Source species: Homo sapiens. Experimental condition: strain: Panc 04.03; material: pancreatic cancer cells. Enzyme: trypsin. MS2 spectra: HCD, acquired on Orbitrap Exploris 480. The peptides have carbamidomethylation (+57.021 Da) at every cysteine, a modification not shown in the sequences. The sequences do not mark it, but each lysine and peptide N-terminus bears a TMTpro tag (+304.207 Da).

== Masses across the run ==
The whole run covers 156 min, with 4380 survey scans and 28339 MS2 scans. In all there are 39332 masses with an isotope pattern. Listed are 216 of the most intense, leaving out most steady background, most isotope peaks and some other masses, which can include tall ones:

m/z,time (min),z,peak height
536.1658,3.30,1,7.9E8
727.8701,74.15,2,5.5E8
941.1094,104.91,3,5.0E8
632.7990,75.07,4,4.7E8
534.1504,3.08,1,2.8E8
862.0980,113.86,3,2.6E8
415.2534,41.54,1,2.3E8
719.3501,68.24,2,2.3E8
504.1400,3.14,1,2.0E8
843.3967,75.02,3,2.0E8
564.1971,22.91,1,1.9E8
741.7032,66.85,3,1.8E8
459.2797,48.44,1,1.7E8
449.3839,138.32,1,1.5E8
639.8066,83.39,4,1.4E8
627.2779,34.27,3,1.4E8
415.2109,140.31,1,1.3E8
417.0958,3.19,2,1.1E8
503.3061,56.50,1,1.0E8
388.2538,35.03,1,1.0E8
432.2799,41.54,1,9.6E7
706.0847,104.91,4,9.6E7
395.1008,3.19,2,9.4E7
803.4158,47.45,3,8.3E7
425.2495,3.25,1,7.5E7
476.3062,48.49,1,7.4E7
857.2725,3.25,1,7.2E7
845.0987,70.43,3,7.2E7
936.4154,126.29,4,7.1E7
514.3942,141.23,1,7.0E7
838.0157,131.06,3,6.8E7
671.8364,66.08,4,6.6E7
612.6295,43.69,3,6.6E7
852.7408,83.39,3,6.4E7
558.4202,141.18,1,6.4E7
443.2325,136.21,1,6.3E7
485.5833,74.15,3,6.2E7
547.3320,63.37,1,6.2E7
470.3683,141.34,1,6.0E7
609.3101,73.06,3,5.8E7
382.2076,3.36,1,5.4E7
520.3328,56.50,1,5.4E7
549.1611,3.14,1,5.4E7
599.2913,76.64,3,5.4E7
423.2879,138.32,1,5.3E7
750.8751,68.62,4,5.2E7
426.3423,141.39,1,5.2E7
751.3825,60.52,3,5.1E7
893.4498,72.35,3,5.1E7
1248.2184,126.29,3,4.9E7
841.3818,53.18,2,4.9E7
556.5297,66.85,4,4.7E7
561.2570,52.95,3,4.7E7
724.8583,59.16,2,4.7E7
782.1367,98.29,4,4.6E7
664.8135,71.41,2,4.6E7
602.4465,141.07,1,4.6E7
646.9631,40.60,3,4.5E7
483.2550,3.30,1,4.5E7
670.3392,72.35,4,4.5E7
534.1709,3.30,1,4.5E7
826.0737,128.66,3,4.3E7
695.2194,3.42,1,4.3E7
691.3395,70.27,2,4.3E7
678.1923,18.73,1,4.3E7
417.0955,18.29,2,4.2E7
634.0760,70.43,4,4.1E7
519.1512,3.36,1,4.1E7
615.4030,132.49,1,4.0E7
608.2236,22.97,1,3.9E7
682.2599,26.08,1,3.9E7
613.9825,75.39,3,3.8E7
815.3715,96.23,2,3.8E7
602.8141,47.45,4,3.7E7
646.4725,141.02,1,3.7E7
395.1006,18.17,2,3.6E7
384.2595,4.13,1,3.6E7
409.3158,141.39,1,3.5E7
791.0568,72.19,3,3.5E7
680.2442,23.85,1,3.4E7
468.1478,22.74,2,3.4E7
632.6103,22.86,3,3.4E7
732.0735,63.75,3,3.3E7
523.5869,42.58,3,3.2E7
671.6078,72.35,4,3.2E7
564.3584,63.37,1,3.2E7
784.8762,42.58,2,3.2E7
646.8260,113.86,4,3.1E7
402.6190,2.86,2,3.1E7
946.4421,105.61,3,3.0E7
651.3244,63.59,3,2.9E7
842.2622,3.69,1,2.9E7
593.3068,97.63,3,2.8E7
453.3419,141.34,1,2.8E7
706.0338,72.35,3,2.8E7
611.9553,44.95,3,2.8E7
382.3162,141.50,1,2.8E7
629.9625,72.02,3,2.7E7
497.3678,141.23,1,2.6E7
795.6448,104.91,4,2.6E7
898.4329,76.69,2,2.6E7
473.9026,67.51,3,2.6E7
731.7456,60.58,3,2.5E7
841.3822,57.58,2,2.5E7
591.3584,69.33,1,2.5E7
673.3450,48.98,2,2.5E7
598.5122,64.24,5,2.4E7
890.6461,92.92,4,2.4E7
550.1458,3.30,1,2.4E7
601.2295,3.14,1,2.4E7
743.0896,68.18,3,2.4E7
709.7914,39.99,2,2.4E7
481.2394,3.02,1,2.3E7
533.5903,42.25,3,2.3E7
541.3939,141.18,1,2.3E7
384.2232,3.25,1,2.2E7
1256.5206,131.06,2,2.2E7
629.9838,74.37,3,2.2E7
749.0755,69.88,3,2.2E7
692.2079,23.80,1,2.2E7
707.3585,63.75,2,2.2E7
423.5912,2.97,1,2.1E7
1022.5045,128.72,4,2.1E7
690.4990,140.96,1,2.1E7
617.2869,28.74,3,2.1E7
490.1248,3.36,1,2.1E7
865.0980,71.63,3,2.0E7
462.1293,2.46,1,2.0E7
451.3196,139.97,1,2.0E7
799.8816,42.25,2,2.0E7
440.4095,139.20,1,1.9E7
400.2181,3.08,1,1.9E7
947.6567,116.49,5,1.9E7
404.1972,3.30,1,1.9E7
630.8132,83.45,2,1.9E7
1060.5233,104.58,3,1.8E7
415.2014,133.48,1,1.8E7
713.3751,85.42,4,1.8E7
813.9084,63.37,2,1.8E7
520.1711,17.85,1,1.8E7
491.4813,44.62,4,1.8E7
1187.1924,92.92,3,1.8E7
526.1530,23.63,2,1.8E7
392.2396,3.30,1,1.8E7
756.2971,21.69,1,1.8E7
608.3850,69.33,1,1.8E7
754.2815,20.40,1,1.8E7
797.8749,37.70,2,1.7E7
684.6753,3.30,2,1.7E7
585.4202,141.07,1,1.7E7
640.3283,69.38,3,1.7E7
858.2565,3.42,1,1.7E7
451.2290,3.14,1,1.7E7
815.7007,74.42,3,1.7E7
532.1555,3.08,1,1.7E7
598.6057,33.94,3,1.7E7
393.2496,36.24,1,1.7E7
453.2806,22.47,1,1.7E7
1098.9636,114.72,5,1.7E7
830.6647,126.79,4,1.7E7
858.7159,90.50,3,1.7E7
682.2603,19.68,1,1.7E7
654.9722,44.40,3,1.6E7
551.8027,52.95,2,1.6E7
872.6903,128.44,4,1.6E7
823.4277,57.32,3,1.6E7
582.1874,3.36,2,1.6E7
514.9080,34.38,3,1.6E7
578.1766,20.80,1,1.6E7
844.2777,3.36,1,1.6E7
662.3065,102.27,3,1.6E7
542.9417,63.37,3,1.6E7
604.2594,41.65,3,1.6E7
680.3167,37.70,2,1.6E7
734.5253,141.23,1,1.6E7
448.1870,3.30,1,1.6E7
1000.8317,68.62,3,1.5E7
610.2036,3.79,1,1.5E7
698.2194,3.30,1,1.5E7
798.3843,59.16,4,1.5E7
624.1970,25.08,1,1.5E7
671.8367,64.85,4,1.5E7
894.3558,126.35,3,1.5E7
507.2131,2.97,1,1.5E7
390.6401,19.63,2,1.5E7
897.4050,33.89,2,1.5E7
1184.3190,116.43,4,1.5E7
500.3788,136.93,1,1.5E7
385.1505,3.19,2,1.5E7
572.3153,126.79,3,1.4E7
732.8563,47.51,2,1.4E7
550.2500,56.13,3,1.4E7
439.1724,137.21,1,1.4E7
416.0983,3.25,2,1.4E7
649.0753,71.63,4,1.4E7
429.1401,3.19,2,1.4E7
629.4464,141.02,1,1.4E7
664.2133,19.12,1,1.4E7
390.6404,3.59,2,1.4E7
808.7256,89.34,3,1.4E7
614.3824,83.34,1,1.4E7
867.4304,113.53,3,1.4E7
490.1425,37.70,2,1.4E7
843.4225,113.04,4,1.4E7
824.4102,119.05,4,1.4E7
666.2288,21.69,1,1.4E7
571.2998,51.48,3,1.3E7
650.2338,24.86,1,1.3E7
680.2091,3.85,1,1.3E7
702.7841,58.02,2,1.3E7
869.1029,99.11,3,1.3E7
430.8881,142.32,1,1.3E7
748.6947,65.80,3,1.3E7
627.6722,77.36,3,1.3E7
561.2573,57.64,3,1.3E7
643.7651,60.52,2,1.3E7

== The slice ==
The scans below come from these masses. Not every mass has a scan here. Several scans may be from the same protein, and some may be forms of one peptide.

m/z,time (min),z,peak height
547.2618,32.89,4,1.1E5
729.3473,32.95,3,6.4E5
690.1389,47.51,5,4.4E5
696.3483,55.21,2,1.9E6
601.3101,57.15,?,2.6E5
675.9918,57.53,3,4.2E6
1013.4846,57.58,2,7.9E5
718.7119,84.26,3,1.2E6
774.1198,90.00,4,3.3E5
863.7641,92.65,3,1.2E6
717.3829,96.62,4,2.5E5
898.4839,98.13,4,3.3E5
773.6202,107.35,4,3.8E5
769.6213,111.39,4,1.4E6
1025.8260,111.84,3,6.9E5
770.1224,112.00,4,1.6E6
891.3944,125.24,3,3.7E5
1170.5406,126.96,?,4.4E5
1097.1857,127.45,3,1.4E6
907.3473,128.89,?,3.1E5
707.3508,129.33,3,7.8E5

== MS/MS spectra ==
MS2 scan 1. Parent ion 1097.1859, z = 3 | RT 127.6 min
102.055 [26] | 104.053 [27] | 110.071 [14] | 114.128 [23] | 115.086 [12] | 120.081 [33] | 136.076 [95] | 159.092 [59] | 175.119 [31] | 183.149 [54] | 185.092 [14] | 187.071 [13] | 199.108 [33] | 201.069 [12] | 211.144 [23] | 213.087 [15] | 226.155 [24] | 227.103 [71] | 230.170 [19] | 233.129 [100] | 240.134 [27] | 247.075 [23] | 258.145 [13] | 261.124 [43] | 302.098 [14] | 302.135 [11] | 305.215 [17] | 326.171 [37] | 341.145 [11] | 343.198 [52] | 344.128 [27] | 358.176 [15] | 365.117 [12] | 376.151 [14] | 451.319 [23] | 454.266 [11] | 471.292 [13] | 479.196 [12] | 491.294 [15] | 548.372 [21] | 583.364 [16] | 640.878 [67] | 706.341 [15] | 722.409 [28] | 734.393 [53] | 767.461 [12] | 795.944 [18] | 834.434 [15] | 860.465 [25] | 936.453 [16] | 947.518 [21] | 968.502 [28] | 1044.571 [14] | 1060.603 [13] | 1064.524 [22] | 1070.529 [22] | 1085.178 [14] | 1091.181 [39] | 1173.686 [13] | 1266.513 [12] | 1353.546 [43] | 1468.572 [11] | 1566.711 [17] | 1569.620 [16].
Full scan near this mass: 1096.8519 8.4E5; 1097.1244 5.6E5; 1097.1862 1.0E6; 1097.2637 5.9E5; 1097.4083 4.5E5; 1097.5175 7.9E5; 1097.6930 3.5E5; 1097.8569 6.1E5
Peptide matches:
#1 WKLEDYFETDSSY(ph)SDANNFIR selected as M+1 [0.99]
Annotation: y1 = 175.119, y6 = 734.393, y8 = 936.453, y10 = 1266.513, y11 = 1353.546, y12 = 1468.572, y13 = 1569.620, b1 = 491.294, b4²⁺ = 583.364, b5²⁺ = 640.878, b6²⁺ = 722.409, b7²⁺ = 795.944, b8²⁺ = 860.465, b10²⁺ = 968.502, p-NH3³⁺ = 1091.181, imm(E) = 102.055, imm(F) = 120.081, imm(Y) = 136.076, imm(W) = 159.092, tag ion = 305.215

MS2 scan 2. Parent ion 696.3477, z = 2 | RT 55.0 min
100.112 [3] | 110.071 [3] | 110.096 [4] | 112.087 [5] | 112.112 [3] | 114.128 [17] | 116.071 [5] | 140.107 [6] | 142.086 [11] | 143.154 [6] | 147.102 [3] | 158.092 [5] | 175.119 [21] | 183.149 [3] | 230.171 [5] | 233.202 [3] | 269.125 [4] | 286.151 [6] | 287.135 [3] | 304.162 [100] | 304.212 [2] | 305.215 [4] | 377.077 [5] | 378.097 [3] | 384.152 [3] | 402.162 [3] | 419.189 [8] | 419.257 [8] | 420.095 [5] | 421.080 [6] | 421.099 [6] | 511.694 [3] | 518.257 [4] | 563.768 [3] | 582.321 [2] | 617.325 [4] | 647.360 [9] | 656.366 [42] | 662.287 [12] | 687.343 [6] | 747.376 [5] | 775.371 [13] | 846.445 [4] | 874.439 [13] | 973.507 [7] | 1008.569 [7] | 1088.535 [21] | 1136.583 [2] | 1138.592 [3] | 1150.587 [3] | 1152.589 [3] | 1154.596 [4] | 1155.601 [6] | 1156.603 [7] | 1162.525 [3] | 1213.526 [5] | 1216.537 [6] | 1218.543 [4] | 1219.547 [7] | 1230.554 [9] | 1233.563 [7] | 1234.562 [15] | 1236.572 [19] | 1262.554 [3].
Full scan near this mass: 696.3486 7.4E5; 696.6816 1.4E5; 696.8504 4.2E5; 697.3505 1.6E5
Peptide matches:
#1 NY(ph)IVVDER [0.99]
Annotation: y1 = 175.119, y2 = 304.162, y3 = 419.189, y4 = 518.257, y5 = 617.325, b1 = 419.257, b2 = 662.287, b3 = 775.371, b4 = 874.439, b5 = 973.507, b6 = 1088.535, y1-NH3 = 158.092, y2-H2O = 286.151, y2-NH3 = 287.135, y3-NH3 = 402.162, a3 = 747.376, a4 = 846.445, p-H3PO4²⁺ = 647.360, p-H2O²⁺ = 687.343, imm(R-NH3) = 112.087, tag ion = 305.215

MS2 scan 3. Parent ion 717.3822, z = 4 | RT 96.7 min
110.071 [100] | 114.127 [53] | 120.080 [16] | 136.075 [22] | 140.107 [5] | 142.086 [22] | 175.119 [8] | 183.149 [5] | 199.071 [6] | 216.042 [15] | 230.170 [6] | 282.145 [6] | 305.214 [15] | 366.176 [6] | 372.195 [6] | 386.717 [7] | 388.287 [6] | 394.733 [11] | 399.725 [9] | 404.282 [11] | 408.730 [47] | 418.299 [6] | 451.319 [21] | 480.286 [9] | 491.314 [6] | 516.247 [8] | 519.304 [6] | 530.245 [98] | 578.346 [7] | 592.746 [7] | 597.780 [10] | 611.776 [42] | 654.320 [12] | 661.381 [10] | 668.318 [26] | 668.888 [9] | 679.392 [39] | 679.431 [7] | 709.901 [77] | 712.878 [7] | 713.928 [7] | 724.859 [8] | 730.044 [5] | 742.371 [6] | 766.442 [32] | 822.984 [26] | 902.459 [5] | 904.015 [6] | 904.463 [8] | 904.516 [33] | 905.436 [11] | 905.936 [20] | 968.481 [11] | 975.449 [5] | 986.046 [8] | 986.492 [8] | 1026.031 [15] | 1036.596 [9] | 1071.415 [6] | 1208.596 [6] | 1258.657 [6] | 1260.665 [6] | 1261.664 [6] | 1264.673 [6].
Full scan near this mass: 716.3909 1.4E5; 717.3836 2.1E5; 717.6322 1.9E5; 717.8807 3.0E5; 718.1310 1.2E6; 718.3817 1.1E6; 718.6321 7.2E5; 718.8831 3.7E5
Peptide matches:
#1 VSSTHY(ph)YLLPERPPYLDK [0.99]
Annotation: y1 = 451.319, y3 = 679.431, y6 = 1036.596, y9²⁺ = 709.901, y10²⁺ = 766.442, y11²⁺ = 822.984, y12²⁺ = 904.516, y13²⁺ = 1026.031, b1 = 404.282, b2 = 491.314, b3 = 578.346, b4 = 679.392, b5²⁺ = 408.730, b6²⁺ = 530.245, b7²⁺ = 611.776, b8²⁺ = 668.318, b9²⁺ = 724.859, b17²⁺ = 1208.596, b5-H2O²⁺ = 399.725, p-H2O⁴⁺ = 712.878, imm(H) = 110.071, imm(Y) = 136.075, imm(Y(ph)) = 216.042, tag ion = 305.214

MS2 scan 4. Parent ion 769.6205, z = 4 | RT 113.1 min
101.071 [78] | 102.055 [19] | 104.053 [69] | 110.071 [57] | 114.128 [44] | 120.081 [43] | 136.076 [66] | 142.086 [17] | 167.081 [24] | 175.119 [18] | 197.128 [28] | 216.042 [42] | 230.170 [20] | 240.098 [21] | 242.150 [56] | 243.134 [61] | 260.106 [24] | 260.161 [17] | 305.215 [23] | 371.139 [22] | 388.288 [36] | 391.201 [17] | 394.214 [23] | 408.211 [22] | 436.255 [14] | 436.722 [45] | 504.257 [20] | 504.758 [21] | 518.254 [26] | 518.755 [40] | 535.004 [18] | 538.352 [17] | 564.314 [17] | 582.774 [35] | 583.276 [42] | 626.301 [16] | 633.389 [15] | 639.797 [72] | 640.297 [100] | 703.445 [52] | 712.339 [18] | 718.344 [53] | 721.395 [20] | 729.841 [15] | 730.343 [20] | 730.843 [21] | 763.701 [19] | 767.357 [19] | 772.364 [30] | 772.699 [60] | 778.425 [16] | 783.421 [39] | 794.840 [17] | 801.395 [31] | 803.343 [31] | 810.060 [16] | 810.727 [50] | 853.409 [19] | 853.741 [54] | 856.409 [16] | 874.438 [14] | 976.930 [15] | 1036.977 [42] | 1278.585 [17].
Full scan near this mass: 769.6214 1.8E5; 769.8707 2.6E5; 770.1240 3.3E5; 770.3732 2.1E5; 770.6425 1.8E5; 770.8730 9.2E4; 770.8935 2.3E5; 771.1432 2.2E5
Peptide matches:
#1 MQNHGYENPTY(ph)KYLEQMQI [0.50]
#2 MQNHGYENPTYKY(ph)LEQMQI [0.40]
#3 MQNHGYENPT(ph)YKYLEQMQI [0.10]
Annotation (best match): y2 = 260.161, y3 = 391.201, b1 = 436.255, b2 = 564.314, b4²⁺ = 408.211, b5²⁺ = 436.722, b6²⁺ = 518.254, b7²⁺ = 582.774, b8 = 1278.585, b8²⁺ = 639.797, b13³⁺ = 772.364, b14³⁺ = 810.060, y2-H2O = 242.150, y2-NH3 = 243.134, b10-H2O²⁺ = 729.841, PTY(ph)K internal = 874.438, imm(Q) = 101.071, imm(E) = 102.055, imm(M) = 104.053, imm(H) = 110.071, imm(Y) = 136.076, imm(Y(ph)) = 216.042, tag ion = 305.215, b7²⁺ M+1 = 583.276, b8²⁺ M+1 = 640.297, b10-H2O²⁺ M+1 = 730.343, b10-H2O²⁺ M+2 = 730.843, b13³⁺ M+1 = 772.699

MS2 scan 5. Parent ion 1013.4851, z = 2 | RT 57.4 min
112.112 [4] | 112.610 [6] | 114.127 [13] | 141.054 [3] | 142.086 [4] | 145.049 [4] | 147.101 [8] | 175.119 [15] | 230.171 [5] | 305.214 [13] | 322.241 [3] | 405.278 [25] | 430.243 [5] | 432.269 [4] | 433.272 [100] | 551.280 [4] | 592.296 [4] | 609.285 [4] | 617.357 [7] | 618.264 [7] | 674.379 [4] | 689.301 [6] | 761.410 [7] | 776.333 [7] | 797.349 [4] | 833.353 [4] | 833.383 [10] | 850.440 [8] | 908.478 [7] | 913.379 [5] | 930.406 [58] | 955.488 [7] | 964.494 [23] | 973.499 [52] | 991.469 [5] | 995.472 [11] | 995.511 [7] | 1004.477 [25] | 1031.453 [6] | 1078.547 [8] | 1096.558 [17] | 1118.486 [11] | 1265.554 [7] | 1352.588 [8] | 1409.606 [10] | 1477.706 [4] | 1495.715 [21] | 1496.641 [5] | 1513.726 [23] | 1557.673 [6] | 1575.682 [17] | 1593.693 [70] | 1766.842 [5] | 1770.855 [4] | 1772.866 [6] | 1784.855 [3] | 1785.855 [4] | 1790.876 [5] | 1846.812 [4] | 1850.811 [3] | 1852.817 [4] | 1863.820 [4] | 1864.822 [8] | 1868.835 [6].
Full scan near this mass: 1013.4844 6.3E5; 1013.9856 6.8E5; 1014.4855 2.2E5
Peptide matches:
#1 QPSGSFSTPGSATY(ph)VR [0.99]
Annotation: y1 = 175.119, y4 = 618.264, y5 = 689.301, y6 = 776.333, y7 = 833.353, y8 = 930.406, y9 = 1031.453, y10 = 1118.486, y11 = 1265.554, y12 = 1352.588, y13 = 1409.606, y14 = 1496.641, y15 = 1593.693, y15²⁺ = 797.349, b1 = 433.272, b3 = 617.357, b4 = 674.379, b5 = 761.410, b6 = 908.478, b7 = 995.511, b8 = 1096.558, y8-NH3 = 913.379, y15-H2O = 1575.682, b8-H2O = 1078.547, a1 = 405.278, p-H3PO4²⁺ = 964.494, p-H2O²⁺ = 1004.477, tag ion = 305.214

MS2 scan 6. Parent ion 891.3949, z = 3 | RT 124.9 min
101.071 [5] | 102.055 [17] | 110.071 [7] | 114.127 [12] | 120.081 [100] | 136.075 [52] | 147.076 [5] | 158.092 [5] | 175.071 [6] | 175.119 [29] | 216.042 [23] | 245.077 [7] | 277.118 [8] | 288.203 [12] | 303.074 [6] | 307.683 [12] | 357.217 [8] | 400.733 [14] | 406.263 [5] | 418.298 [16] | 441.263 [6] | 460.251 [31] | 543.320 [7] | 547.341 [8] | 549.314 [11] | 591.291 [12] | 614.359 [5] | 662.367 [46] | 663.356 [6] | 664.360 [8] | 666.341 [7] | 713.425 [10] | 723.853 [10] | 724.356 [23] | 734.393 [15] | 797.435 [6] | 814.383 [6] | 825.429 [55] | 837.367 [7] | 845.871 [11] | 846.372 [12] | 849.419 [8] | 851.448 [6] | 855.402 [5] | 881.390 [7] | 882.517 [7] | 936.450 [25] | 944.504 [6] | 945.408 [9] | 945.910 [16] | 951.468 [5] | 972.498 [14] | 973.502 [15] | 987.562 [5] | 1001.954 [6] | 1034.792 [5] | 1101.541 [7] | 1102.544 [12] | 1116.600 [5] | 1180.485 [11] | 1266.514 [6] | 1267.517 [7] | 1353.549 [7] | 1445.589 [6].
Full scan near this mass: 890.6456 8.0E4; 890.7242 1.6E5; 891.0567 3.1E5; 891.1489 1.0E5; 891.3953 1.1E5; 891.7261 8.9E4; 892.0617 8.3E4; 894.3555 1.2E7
Peptide matches:
#1 LEDYFETDSSY(ph)SDANNFIR selected as M+2 [0.98]
Annotation: y1 = 175.119, y2 = 288.203, y4 = 549.314, y5 = 663.356, y6 = 734.393, y7 = 849.419, y8 = 936.450, y10 = 1266.514, y11 = 1353.549, b1 = 418.298, b2 = 547.341, b3 = 662.367, b4 = 825.429, b5 = 972.498, b6 = 1101.541, y1-NH3 = 158.092, a4 = 797.435, a5 = 944.504, SS-CO internal = 147.076, SS internal = 175.071, ED internal = 245.077, FE internal = 277.118, imm(E) = 102.055, imm(F) = 120.081, imm(Y) = 136.075, imm(Y(ph)) = 216.042, y5 M+1 = 664.360, b5 M+1 = 973.502, b6 M+1 = 1102.544, y10 M+1 = 1267.517

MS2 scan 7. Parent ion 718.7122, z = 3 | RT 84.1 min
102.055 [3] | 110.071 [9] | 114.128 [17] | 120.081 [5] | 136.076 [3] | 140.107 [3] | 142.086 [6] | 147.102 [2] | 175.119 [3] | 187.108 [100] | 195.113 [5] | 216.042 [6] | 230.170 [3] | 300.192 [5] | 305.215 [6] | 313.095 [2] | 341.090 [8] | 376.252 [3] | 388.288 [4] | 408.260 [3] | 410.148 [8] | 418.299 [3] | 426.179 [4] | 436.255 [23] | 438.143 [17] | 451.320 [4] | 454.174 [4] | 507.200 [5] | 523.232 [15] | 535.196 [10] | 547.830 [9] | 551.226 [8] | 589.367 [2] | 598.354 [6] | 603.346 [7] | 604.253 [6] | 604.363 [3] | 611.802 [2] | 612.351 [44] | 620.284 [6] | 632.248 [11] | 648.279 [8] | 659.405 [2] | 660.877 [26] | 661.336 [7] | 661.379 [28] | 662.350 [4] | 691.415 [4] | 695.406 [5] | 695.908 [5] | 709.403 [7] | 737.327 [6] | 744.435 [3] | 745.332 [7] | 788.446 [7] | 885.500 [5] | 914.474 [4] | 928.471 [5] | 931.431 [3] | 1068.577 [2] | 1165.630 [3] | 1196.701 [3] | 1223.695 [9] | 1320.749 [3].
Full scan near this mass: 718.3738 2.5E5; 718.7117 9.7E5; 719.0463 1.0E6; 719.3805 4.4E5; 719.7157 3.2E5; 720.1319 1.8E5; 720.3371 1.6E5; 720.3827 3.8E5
Peptide matches:
#1 MPEKEPPPPY(ph)LPA [0.99]
Annotation: y2 = 187.108, y3 = 300.192, y6 = 737.327, y8 = 931.431, b1 = 436.255, b3 = 662.350, b4²⁺ = 547.830, b5 = 1223.695, b5²⁺ = 612.351, b6 = 1320.749, b6²⁺ = 660.877, b7²⁺ = 709.403, b5-H2O²⁺ = 603.346, a1 = 408.260, PP internal = 195.113, PY(ph)-CO internal = 313.095, PY(ph) internal = 341.090, PPY(ph) internal = 438.143, PY(ph)L internal = 454.174, PPPY(ph) internal = 535.196, PPY(ph)L internal = 551.226, PPPPY(ph) internal = 632.248, PPPY(ph)L internal = 648.279, PEK internal = 659.405, PPPPY(ph)L internal = 745.332, PEKE internal = 788.446, PEKEP internal = 885.500, imm(E) = 102.055, imm(Y) = 136.076, imm(Y(ph)) = 216.042, tag ion = 305.215, b6²⁺ M+1 = 661.379

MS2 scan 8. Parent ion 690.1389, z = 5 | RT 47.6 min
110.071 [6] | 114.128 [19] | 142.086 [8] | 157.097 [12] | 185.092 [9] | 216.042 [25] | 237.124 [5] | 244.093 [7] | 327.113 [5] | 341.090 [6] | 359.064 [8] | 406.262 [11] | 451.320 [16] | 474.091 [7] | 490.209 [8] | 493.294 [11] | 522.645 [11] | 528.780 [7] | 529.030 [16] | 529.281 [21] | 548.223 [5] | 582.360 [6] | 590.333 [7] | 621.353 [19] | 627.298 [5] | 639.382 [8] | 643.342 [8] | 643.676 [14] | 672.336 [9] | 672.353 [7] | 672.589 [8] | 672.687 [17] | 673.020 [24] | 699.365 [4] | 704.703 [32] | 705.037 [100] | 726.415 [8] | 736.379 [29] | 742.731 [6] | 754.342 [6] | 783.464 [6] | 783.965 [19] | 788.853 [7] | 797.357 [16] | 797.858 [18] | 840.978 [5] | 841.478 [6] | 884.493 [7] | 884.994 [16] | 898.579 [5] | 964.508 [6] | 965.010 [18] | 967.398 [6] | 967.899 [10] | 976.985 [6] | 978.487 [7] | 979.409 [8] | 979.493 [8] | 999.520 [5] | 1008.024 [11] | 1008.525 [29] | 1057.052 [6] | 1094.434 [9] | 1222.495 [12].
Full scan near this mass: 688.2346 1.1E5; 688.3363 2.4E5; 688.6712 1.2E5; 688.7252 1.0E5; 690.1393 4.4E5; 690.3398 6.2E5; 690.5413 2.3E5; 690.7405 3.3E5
Peptide matches:
#1 TSQDY(ph)DQLPSCSDGSQAPARPPKPR [0.99]
Annotation: y5 = 898.579, y12²⁺ = 783.464, y12³⁺ = 522.645, y13²⁺ = 840.978, y14²⁺ = 884.493, y15²⁺ = 964.508, y15³⁺ = 643.342, y16²⁺ = 1008.024, y16³⁺ = 672.353, y17³⁺ = 704.703, b1 = 406.262, b2 = 493.294, b3 = 621.353, b4 = 736.379, b5 = 979.409, b6 = 1094.434, b7 = 1222.495, y16-NH3²⁺ = 999.520, DY(ph)D internal = 474.091, imm(Y(ph)) = 216.042, y15³⁺ M+1 = 643.676, y13²⁺ M+1 = 841.478

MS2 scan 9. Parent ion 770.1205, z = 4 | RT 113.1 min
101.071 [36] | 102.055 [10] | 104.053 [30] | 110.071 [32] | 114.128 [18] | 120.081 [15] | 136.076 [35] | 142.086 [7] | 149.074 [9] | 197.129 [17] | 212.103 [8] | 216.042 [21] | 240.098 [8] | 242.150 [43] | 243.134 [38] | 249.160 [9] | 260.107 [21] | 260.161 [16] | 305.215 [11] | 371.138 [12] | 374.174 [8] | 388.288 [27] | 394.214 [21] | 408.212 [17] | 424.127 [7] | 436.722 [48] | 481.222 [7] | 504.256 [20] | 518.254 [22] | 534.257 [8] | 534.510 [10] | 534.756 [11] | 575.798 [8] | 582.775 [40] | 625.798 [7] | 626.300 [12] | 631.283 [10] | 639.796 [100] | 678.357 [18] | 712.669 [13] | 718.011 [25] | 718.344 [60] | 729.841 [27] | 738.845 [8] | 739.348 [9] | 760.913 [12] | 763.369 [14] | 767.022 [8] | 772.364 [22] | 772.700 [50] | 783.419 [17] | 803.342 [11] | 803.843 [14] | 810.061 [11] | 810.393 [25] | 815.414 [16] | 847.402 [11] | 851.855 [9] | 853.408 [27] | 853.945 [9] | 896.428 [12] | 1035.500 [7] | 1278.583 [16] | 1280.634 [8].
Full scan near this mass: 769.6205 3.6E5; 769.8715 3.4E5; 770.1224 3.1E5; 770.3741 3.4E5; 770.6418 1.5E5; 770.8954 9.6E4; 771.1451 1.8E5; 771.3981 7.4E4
Peptide matches:
#1 MQNHGYENPTY(ph)KYLEQMQI selected as M+2 [0.50]
#2 MQNHGYENPTYKY(ph)LEQMQI selected as M+2 [0.35]
Annotation (best match): y2 = 260.161, b3 = 678.357, b4 = 815.414, b4²⁺ = 408.212, b5²⁺ = 436.722, b6 = 1035.500, b6²⁺ = 518.254, b7²⁺ = 582.775, b8 = 1278.583, b8²⁺ = 639.796, b10²⁺ = 738.845, b12³⁺ = 718.011, b13³⁺ = 772.364, b14³⁺ = 810.061, y2-H2O = 242.150, y2-NH3 = 243.134, y3-NH3 = 374.174, b10-H2O²⁺ = 729.841, b11-NH3²⁺ = 851.855, NP internal = 212.103, QM internal = 260.107, YLEQ internal = 534.257, imm(Q) = 101.071, imm(E) = 102.055, imm(M) = 104.053, imm(H) = 110.071, imm(Y) = 136.076, imm(Y(ph)) = 216.042, tag ion = 305.215, b12³⁺ M+1 = 718.344, b10²⁺ M+1 = 739.348, b13³⁺ M+1 = 772.700, b14³⁺ M+1 = 810.393

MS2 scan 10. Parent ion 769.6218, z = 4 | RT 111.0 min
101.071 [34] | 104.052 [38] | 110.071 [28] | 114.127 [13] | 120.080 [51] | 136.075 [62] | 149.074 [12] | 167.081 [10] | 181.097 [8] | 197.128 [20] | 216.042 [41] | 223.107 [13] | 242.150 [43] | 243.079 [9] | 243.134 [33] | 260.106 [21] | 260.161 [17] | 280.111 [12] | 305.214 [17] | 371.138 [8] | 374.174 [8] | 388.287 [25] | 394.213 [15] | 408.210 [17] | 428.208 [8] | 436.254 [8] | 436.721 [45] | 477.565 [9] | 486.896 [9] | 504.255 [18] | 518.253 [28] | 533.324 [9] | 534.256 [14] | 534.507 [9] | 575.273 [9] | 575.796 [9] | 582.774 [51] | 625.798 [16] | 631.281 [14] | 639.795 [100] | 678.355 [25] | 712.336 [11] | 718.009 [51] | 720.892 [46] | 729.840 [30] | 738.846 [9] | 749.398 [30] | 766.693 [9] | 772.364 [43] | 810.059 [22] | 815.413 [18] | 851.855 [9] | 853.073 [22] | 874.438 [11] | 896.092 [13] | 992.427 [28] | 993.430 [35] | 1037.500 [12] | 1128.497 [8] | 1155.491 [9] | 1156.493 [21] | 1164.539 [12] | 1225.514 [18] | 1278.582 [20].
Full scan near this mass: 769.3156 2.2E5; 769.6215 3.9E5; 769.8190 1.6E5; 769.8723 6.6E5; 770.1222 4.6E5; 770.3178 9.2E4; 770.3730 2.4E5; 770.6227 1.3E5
Peptide matches:
#1 MQNHGYENPTY(ph)KYLEQMQI [0.50]
#2 MQNHGYENPTYKY(ph)LEQMQI [0.45]
Annotation (best match): y2 = 260.161, b1 = 436.254, b3 = 678.355, b4 = 815.413, b4²⁺ = 408.210, b5²⁺ = 436.721, b6²⁺ = 518.253, b7 = 1164.539, b7²⁺ = 582.774, b8 = 1278.582, b8²⁺ = 639.795, b10²⁺ = 738.846, b12³⁺ = 718.009, b13³⁺ = 772.364, b14³⁺ = 810.059, b15³⁺ = 853.073, y2-H2O = 242.150, y2-NH3 = 243.134, y3-NH3 = 374.174, b5-NH3²⁺ = 428.208, b10-H2O²⁺ = 729.840, QM internal = 260.106, YLEQ internal = 534.256, PTY(ph)K internal = 874.438, PTY(ph)KY internal = 1037.500, imm(Q) = 101.071, imm(M) = 104.052, imm(H) = 110.071, imm(Y) = 136.075, imm(Y(ph)) = 216.042, tag ion = 305.214

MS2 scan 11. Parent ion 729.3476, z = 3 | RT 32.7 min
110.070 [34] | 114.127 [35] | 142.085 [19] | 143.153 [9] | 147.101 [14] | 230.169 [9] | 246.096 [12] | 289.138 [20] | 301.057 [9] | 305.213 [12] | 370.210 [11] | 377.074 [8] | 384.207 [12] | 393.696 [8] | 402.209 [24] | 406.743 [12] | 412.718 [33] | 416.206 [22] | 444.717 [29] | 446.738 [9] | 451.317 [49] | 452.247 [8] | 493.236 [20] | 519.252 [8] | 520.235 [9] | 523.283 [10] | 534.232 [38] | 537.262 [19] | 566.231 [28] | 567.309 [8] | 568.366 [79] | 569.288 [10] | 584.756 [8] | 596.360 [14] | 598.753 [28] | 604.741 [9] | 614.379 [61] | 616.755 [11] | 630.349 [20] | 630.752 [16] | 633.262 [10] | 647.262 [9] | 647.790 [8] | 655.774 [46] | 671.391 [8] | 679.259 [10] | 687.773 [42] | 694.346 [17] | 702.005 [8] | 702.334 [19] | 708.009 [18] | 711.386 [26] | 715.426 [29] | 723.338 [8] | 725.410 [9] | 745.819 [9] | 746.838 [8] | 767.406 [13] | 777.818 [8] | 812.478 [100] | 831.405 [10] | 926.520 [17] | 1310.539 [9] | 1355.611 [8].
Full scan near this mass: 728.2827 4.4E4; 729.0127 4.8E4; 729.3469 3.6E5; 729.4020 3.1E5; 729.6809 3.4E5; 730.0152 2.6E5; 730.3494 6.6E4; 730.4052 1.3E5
Peptide matches:
#1 M(ox)QNHGY(ph)ENPTYK [0.99]
Annotation: y1 = 451.317, y2 = 614.379, y3 = 715.426, y4 = 812.478, y4²⁺ = 406.743, y5 = 926.520, y8 = 1355.611, y9²⁺ = 746.838, b1 = 452.247, b3 = 694.346, b4 = 831.405, b4²⁺ = 416.206, b5²⁺ = 444.717, b6²⁺ = 566.231, b7²⁺ = 630.752, b8²⁺ = 687.773, b3-CH4SO = 630.349, b4-CH4SO = 767.406, b8-CH4SO = 1310.539, b8-NH3²⁺ = 679.259, b10-H2O²⁺ = 777.818, p-CH4SO³⁺ = 708.009, p-H2O³⁺ = 723.338, GY(ph) internal = 301.057, imm(H) = 110.070, tag ion = 305.213

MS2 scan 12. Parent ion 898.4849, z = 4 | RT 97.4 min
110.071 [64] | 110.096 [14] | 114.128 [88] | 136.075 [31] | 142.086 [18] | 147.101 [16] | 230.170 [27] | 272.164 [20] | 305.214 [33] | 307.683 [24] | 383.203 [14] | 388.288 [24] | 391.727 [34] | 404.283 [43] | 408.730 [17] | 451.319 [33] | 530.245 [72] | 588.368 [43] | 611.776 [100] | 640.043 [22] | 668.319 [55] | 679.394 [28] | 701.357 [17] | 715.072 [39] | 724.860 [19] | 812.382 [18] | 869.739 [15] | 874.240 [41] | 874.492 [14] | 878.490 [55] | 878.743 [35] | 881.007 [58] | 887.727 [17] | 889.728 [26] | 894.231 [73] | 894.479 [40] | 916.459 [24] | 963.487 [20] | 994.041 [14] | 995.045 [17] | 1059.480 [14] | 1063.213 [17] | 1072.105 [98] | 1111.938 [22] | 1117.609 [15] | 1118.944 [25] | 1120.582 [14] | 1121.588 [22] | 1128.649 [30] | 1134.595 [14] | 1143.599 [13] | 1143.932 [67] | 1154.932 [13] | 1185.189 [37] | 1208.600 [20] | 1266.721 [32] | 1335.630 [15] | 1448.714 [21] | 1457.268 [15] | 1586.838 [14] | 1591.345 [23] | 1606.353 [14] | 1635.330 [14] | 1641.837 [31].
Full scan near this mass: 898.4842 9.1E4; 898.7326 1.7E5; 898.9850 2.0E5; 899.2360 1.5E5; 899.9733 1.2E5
Compared with scan 3, this peptide measures about 724.41 Da heavier. The peaks in common include scan 3's b4, b5²⁺, b6²⁺, b7²⁺, b8²⁺, b9²⁺, b17²⁺ and y1. Moved by the same mass, divided by the ion's charge: scan 3's y9²⁺ to 1072.105 (y12²⁺ here), y10²⁺ to 1128.649 (y13²⁺ here), y11²⁺ to 1185.189 (y14²⁺ here), y12²⁺ to 1266.721 (y15²⁺ here).
Peptide matches:
#1 VSSTHY(ph)YLLPERPPYLDKYEK [0.99]
Annotation: y1 = 451.319, y4²⁺ = 588.368, y9²⁺ = 881.007, y12²⁺ = 1072.105, y12³⁺ = 715.072, y13²⁺ = 1128.649, y14²⁺ = 1185.189, y15²⁺ = 1266.721, y20³⁺ = 1063.213, b1 = 404.283, b4 = 679.394, b5²⁺ = 408.730, b6 = 1059.480, b6²⁺ = 530.245, b7²⁺ = 611.776, b8 = 1335.630, b8²⁺ = 668.319, b9 = 1448.714, b9²⁺ = 724.860, b17²⁺ = 1208.600, p-NH3⁴⁺ = 894.231, PER internal = 383.203, imm(H) = 110.071, imm(Y) = 136.075, tag ion = 305.214, p-NH3⁴⁺ M+1 = 894.479

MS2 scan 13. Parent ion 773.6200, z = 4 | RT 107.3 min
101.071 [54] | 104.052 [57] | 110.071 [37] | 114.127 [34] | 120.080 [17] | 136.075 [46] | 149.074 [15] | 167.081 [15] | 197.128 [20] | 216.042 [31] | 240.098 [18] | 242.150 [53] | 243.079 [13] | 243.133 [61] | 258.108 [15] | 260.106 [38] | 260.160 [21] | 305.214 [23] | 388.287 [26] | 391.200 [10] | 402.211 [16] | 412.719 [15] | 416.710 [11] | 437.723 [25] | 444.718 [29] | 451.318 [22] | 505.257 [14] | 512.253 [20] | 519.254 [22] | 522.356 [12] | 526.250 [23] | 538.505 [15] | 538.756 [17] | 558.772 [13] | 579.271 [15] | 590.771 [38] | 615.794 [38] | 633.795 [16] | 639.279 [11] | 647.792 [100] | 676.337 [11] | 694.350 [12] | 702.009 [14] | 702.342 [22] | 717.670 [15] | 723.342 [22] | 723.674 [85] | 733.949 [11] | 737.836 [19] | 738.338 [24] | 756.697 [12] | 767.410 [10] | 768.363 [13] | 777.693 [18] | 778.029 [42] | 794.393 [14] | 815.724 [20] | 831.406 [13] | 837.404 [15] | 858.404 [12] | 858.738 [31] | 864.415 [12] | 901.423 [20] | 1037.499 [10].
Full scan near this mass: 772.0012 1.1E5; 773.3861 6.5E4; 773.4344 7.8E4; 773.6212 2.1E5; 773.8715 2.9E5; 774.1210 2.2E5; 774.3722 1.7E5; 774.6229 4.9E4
Peptide matches:
#1 M(ox)QNHGYENPTY(ph)KYLEQMQI [0.45]
#2 M(ox)QNHGYENPTYKY(ph)LEQMQI [0.35]
#3 M(ox)QNHGYENPT(ph)YKYLEQMQI [0.20]
Annotation (best match): y2 = 260.160, y3 = 391.200, y4 = 519.254, b3 = 694.350, b4 = 831.406, b5²⁺ = 444.718, b6²⁺ = 526.250, b7²⁺ = 590.771, b8²⁺ = 647.792, b12³⁺ = 723.342, b13³⁺ = 777.693, b15³⁺ = 858.404, y2-H2O = 242.150, y2-NH3 = 243.133, b3-H2O = 676.337, b4-CH4SO = 767.410, b8-NH3²⁺ = 639.279, b10-H2O²⁺ = 737.836, PTY(ph)KY internal = 1037.499, imm(Q) = 101.071, imm(M) = 104.052, imm(H) = 110.071, imm(Y) = 136.075, imm(Y(ph)) = 216.042, tag ion = 305.214, b10-H2O²⁺ M+1 = 738.338, b13³⁺ M+1 = 778.029, b15³⁺ M+1 = 858.738

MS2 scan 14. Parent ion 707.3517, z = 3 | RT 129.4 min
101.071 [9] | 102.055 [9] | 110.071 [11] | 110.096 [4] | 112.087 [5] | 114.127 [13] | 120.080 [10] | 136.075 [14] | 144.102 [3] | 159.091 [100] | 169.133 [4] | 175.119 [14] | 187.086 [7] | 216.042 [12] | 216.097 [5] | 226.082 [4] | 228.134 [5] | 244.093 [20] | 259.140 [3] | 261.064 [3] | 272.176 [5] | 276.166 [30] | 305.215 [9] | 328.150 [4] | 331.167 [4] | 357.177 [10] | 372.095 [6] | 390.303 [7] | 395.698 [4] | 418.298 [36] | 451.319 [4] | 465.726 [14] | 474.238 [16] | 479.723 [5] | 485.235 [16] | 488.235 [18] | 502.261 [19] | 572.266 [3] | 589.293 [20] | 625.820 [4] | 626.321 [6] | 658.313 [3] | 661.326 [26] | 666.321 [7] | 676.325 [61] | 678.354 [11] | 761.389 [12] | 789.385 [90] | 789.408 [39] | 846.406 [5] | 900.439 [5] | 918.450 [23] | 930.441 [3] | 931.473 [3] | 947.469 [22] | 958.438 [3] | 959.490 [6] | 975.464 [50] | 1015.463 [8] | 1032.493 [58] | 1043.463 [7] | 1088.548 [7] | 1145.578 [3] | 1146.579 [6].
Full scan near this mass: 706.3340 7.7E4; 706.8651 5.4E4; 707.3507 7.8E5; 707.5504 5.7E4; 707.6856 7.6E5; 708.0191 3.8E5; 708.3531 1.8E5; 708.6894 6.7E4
Peptide matches:
#1 IY(ph)QWINELSSPETR [0.99]
Annotation: y1 = 175.119, y2 = 276.166, y4 = 502.261, y5 = 589.293, y6 = 676.325, y7 = 789.408, y8 = 918.450, y9 = 1032.493, y10 = 1145.578, b1 = 418.298, b2 = 661.326, b3 = 789.385, b4 = 975.464, b5 = 1088.548, y2-NH3 = 259.140, y4-NH3 = 485.235, y5-NH3 = 572.266, y6-H2O = 658.313, y8-H2O = 900.439, y9-NH3 = 1015.463, b4-NH3 = 958.438, a1 = 390.303, a3 = 761.389, a4 = 947.469, NE-CO internal = 216.097, NE-H2O internal = 226.082, IN internal = 228.134, NE internal = 244.093, PET internal = 328.150, INE internal = 357.177, Y(ph)Q internal = 372.095, imm(Q) = 101.071, imm(E) = 102.055, imm(R-NH3) = 112.087, imm(Y) = 136.075, imm(W) = 159.091, imm(Y(ph)) = 216.042, tag ion = 305.215

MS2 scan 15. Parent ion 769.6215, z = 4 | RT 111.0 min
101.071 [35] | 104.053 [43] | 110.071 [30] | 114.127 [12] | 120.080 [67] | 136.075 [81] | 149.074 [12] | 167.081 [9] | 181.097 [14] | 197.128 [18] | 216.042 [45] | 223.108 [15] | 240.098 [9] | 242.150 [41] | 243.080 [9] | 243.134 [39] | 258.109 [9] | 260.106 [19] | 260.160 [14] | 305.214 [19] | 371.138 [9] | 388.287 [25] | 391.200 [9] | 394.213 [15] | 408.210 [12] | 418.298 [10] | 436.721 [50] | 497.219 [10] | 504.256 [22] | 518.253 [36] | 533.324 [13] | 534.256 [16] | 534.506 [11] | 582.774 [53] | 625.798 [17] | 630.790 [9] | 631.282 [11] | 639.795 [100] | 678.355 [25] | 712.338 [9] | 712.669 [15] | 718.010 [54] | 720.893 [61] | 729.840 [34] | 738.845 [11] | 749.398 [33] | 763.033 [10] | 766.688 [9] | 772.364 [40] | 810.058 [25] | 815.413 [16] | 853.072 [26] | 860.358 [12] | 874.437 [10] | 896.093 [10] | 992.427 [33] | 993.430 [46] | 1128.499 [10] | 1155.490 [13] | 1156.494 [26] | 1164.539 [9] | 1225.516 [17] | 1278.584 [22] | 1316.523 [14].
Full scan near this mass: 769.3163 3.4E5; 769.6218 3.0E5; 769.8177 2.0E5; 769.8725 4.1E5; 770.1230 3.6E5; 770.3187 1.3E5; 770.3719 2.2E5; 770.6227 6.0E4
Peptide matches:
#1 MQNHGYENPTY(ph)KYLEQMQI [0.75]
#2 MQNHGYENPTYKY(ph)LEQMQI [0.20]
Annotation (best match): y2 = 260.160, y3 = 391.200, b3 = 678.355, b4 = 815.413, b4²⁺ = 408.210, b5²⁺ = 436.721, b6²⁺ = 518.253, b7 = 1164.539, b7²⁺ = 582.774, b8 = 1278.584, b8²⁺ = 639.795, b10²⁺ = 738.845, b11²⁺ = 860.358, b12³⁺ = 718.010, b13³⁺ = 772.364, b14³⁺ = 810.058, b15³⁺ = 853.072, y2-H2O = 242.150, y2-NH3 = 243.134, b8-H2O²⁺ = 630.790, b10-H2O²⁺ = 729.840, EQ-H2O internal = 240.098, EQ internal = 258.109, QM internal = 260.106, YLEQ internal = 534.256, PTY(ph)K internal = 874.437, imm(Q) = 101.071, imm(M) = 104.053, imm(H) = 110.071, imm(Y) = 136.075, imm(Y(ph)) = 216.042, tag ion = 305.214

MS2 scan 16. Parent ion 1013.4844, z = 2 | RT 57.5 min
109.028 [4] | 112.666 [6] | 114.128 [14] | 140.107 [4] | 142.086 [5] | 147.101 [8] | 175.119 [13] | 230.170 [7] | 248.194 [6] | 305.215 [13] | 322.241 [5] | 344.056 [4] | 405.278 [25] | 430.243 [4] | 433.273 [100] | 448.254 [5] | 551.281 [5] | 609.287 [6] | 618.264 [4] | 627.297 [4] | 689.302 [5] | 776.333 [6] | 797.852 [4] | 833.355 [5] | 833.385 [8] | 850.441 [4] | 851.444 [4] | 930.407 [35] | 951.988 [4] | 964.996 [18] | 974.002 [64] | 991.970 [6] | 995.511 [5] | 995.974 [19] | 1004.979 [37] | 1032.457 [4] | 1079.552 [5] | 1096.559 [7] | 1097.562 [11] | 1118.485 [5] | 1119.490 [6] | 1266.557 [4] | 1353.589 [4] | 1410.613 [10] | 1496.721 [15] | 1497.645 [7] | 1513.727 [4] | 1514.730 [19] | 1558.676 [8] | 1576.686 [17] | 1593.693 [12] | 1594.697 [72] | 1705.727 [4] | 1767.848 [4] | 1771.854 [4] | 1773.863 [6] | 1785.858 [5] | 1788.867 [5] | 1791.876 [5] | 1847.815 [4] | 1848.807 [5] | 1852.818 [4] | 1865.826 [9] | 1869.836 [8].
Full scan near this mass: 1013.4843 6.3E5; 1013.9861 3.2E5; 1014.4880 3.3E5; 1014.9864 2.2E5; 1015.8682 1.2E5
The same precursor as scan 5 and at about the same time. The peaks in common include scan 5's y1, y4, y5, y6, y7, y8, y10 and y15.
Peptide matches:
#1 QPSGSFSTPGSATY(ph)VR [0.99]
Annotation: y1 = 175.119, y4 = 618.264, y5 = 689.302, y6 = 776.333, y7 = 833.355, y8 = 930.407, y10 = 1118.485, y15 = 1593.693, b1 = 433.273, b7 = 995.511, b8 = 1096.559, a1 = 405.278, p-NH3²⁺ = 1004.979, tag ion = 305.215, y10 M+1 = 1119.490

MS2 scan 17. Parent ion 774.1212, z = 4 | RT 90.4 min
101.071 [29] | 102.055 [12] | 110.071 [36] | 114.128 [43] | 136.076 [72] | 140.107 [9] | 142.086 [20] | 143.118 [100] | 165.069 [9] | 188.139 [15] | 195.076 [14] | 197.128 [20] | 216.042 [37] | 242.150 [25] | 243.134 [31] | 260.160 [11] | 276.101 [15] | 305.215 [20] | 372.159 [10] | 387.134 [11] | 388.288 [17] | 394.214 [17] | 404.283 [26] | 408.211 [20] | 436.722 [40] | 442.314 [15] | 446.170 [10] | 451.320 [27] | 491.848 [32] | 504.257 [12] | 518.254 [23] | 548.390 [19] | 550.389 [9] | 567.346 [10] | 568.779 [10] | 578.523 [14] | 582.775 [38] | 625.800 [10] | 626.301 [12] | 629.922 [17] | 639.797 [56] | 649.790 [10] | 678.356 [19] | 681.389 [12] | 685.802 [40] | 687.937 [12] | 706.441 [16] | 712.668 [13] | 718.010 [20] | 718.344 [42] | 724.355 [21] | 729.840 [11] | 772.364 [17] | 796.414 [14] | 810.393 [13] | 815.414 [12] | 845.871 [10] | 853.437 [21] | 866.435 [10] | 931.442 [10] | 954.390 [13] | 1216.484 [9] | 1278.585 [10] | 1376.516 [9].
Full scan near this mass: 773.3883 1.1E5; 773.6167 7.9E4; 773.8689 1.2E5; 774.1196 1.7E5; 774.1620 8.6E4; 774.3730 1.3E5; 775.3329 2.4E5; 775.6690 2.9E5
Peptide matches:
#1 MQNHGYENPTY(ph)KYLEQM(ox)QI selected as M+2 [0.45]
#2 MQNHGYENPTYKY(ph)LEQM(ox)QI selected as M+2 [0.40]
Annotation (best match): y2 = 260.160, b3 = 678.356, b4 = 815.414, b4²⁺ = 408.211, b5²⁺ = 436.722, b6²⁺ = 518.254, b7²⁺ = 582.775, b8 = 1278.585, b8²⁺ = 639.797, b12³⁺ = 718.010, b13³⁺ = 772.364, y2-H2O = 242.150, y2-NH3 = 243.134, b10-H2O²⁺ = 729.840, imm(Q) = 101.071, imm(E) = 102.055, imm(H) = 110.071, imm(Y) = 136.076, imm(Y(ph)) = 216.042, tag ion = 305.215, b12³⁺ M+1 = 718.344

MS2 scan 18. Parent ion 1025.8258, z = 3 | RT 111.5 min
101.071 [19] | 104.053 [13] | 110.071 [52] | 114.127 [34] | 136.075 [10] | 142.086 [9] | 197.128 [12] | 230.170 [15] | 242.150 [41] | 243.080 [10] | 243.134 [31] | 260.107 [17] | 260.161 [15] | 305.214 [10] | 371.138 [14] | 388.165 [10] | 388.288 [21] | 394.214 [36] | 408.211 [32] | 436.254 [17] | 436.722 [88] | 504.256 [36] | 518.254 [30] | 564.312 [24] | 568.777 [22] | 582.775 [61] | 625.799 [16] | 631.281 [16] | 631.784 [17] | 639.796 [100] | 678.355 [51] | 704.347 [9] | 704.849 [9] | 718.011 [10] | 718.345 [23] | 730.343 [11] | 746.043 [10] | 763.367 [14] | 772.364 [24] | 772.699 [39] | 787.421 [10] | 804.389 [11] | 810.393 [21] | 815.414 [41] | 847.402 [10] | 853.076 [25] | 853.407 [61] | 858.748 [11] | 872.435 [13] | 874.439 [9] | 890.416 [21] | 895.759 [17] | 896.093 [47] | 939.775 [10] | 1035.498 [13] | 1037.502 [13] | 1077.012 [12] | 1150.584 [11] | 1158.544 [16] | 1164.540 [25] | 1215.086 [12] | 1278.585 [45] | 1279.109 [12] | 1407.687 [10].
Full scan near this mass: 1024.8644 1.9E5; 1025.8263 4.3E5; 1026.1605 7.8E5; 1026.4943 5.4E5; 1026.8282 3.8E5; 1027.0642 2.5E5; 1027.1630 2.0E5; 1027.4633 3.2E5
Peptide matches:
#1 MQNHGYENPTY(ph)KYLEQMQI [0.45]
#2 MQNHGYENPTYKY(ph)LEQMQI [0.35]
#3 MQNHGYENPT(ph)YKYLEQMQI [0.15]
Annotation (best match): y2 = 260.161, b1 = 436.254, b2 = 564.312, b3 = 678.355, b4 = 815.414, b4²⁺ = 408.211, b5 = 872.435, b5²⁺ = 436.722, b6 = 1035.498, b6²⁺ = 518.254, b7 = 1164.540, b7²⁺ = 582.775, b8 = 1278.585, b8²⁺ = 639.796, b15²⁺ = 1279.109, y2-H2O = 242.150, y2-NH3 = 243.134, y5-NH3 = 631.281, a4 = 787.421, QM internal = 260.107, QMQ internal = 388.165, PTY(ph)K internal = 874.439, PTY(ph)KY internal = 1037.502, PTY(ph)KYL internal = 1150.584, imm(Q) = 101.071, imm(M) = 104.053, imm(H) = 110.071, imm(Y) = 136.075, tag ion = 305.214

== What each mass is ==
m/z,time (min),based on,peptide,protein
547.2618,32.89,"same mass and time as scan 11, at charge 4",M(ox)QNHGY(ph)ENPTYK,APLP2
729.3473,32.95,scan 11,M(ox)QNHGY(ph)ENPTYK,APLP2
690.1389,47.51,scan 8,TSQDY(ph)DQLPSCSDGSQAPARPPKPR,CBLB
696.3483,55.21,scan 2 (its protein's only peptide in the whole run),NY(ph)IVVDER,MYO18A (rests on one peptide)
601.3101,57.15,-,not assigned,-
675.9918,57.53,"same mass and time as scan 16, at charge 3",QPSGSFSTPGSATY(ph)VR,SIPA1L3
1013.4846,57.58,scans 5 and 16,QPSGSFSTPGSATY(ph)VR,SIPA1L3
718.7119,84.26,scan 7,MPEKEPPPPY(ph)LPA,LAPTM4A
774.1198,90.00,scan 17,MQNHGYENPTY(ph)KYLEQM(ox)QI selected as M+2 (site uncertain),APLP2
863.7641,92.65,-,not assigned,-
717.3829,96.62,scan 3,VSSTHY(ph)YLLPERPPYLDK,ERRFI1
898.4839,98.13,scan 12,VSSTHY(ph)YLLPERPPYLDKYEK,ERRFI1
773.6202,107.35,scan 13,M(ox)QNHGYENPTY(ph)KYLEQMQI (site uncertain),APLP2
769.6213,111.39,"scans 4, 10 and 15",MQNHGYENPTY(ph)KYLEQMQI (site uncertain),APLP2
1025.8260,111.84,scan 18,MQNHGYENPTY(ph)KYLEQMQI (site uncertain),APLP2
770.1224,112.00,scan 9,MQNHGYENPTY(ph)KYLEQMQI selected as M+2 (site uncertain),APLP2
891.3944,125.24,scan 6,LEDYFETDSSY(ph)SDANNFIR selected as M+2,FRK
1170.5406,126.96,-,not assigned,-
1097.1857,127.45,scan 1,WKLEDYFETDSSY(ph)SDANNFIR selected as M+1,FRK
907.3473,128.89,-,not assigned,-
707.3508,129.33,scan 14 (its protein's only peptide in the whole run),IY(ph)QWINELSSPETR,CNOT9 (rests on one peptide)

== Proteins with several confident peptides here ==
- Scans 1 and 6: 2 peptides of Tyrosine-protein kinase FRK (FRK, P42685). These scans cover residues 485-505 of its 505 residues.
- Scans 3 and 12: 2 peptides of ERBB receptor feedback inhibitor 1 (ERRFI1, Q9UJM3). These scans cover residues 389-409 of its 462 residues.
- Scans 4, 9, 10, 11, 13, 15, 17 and 18: 2 peptides of Amyloid beta precursor like protein 2 (APLP2, Q06481). These scans cover residues 745-763 of its 763 residues.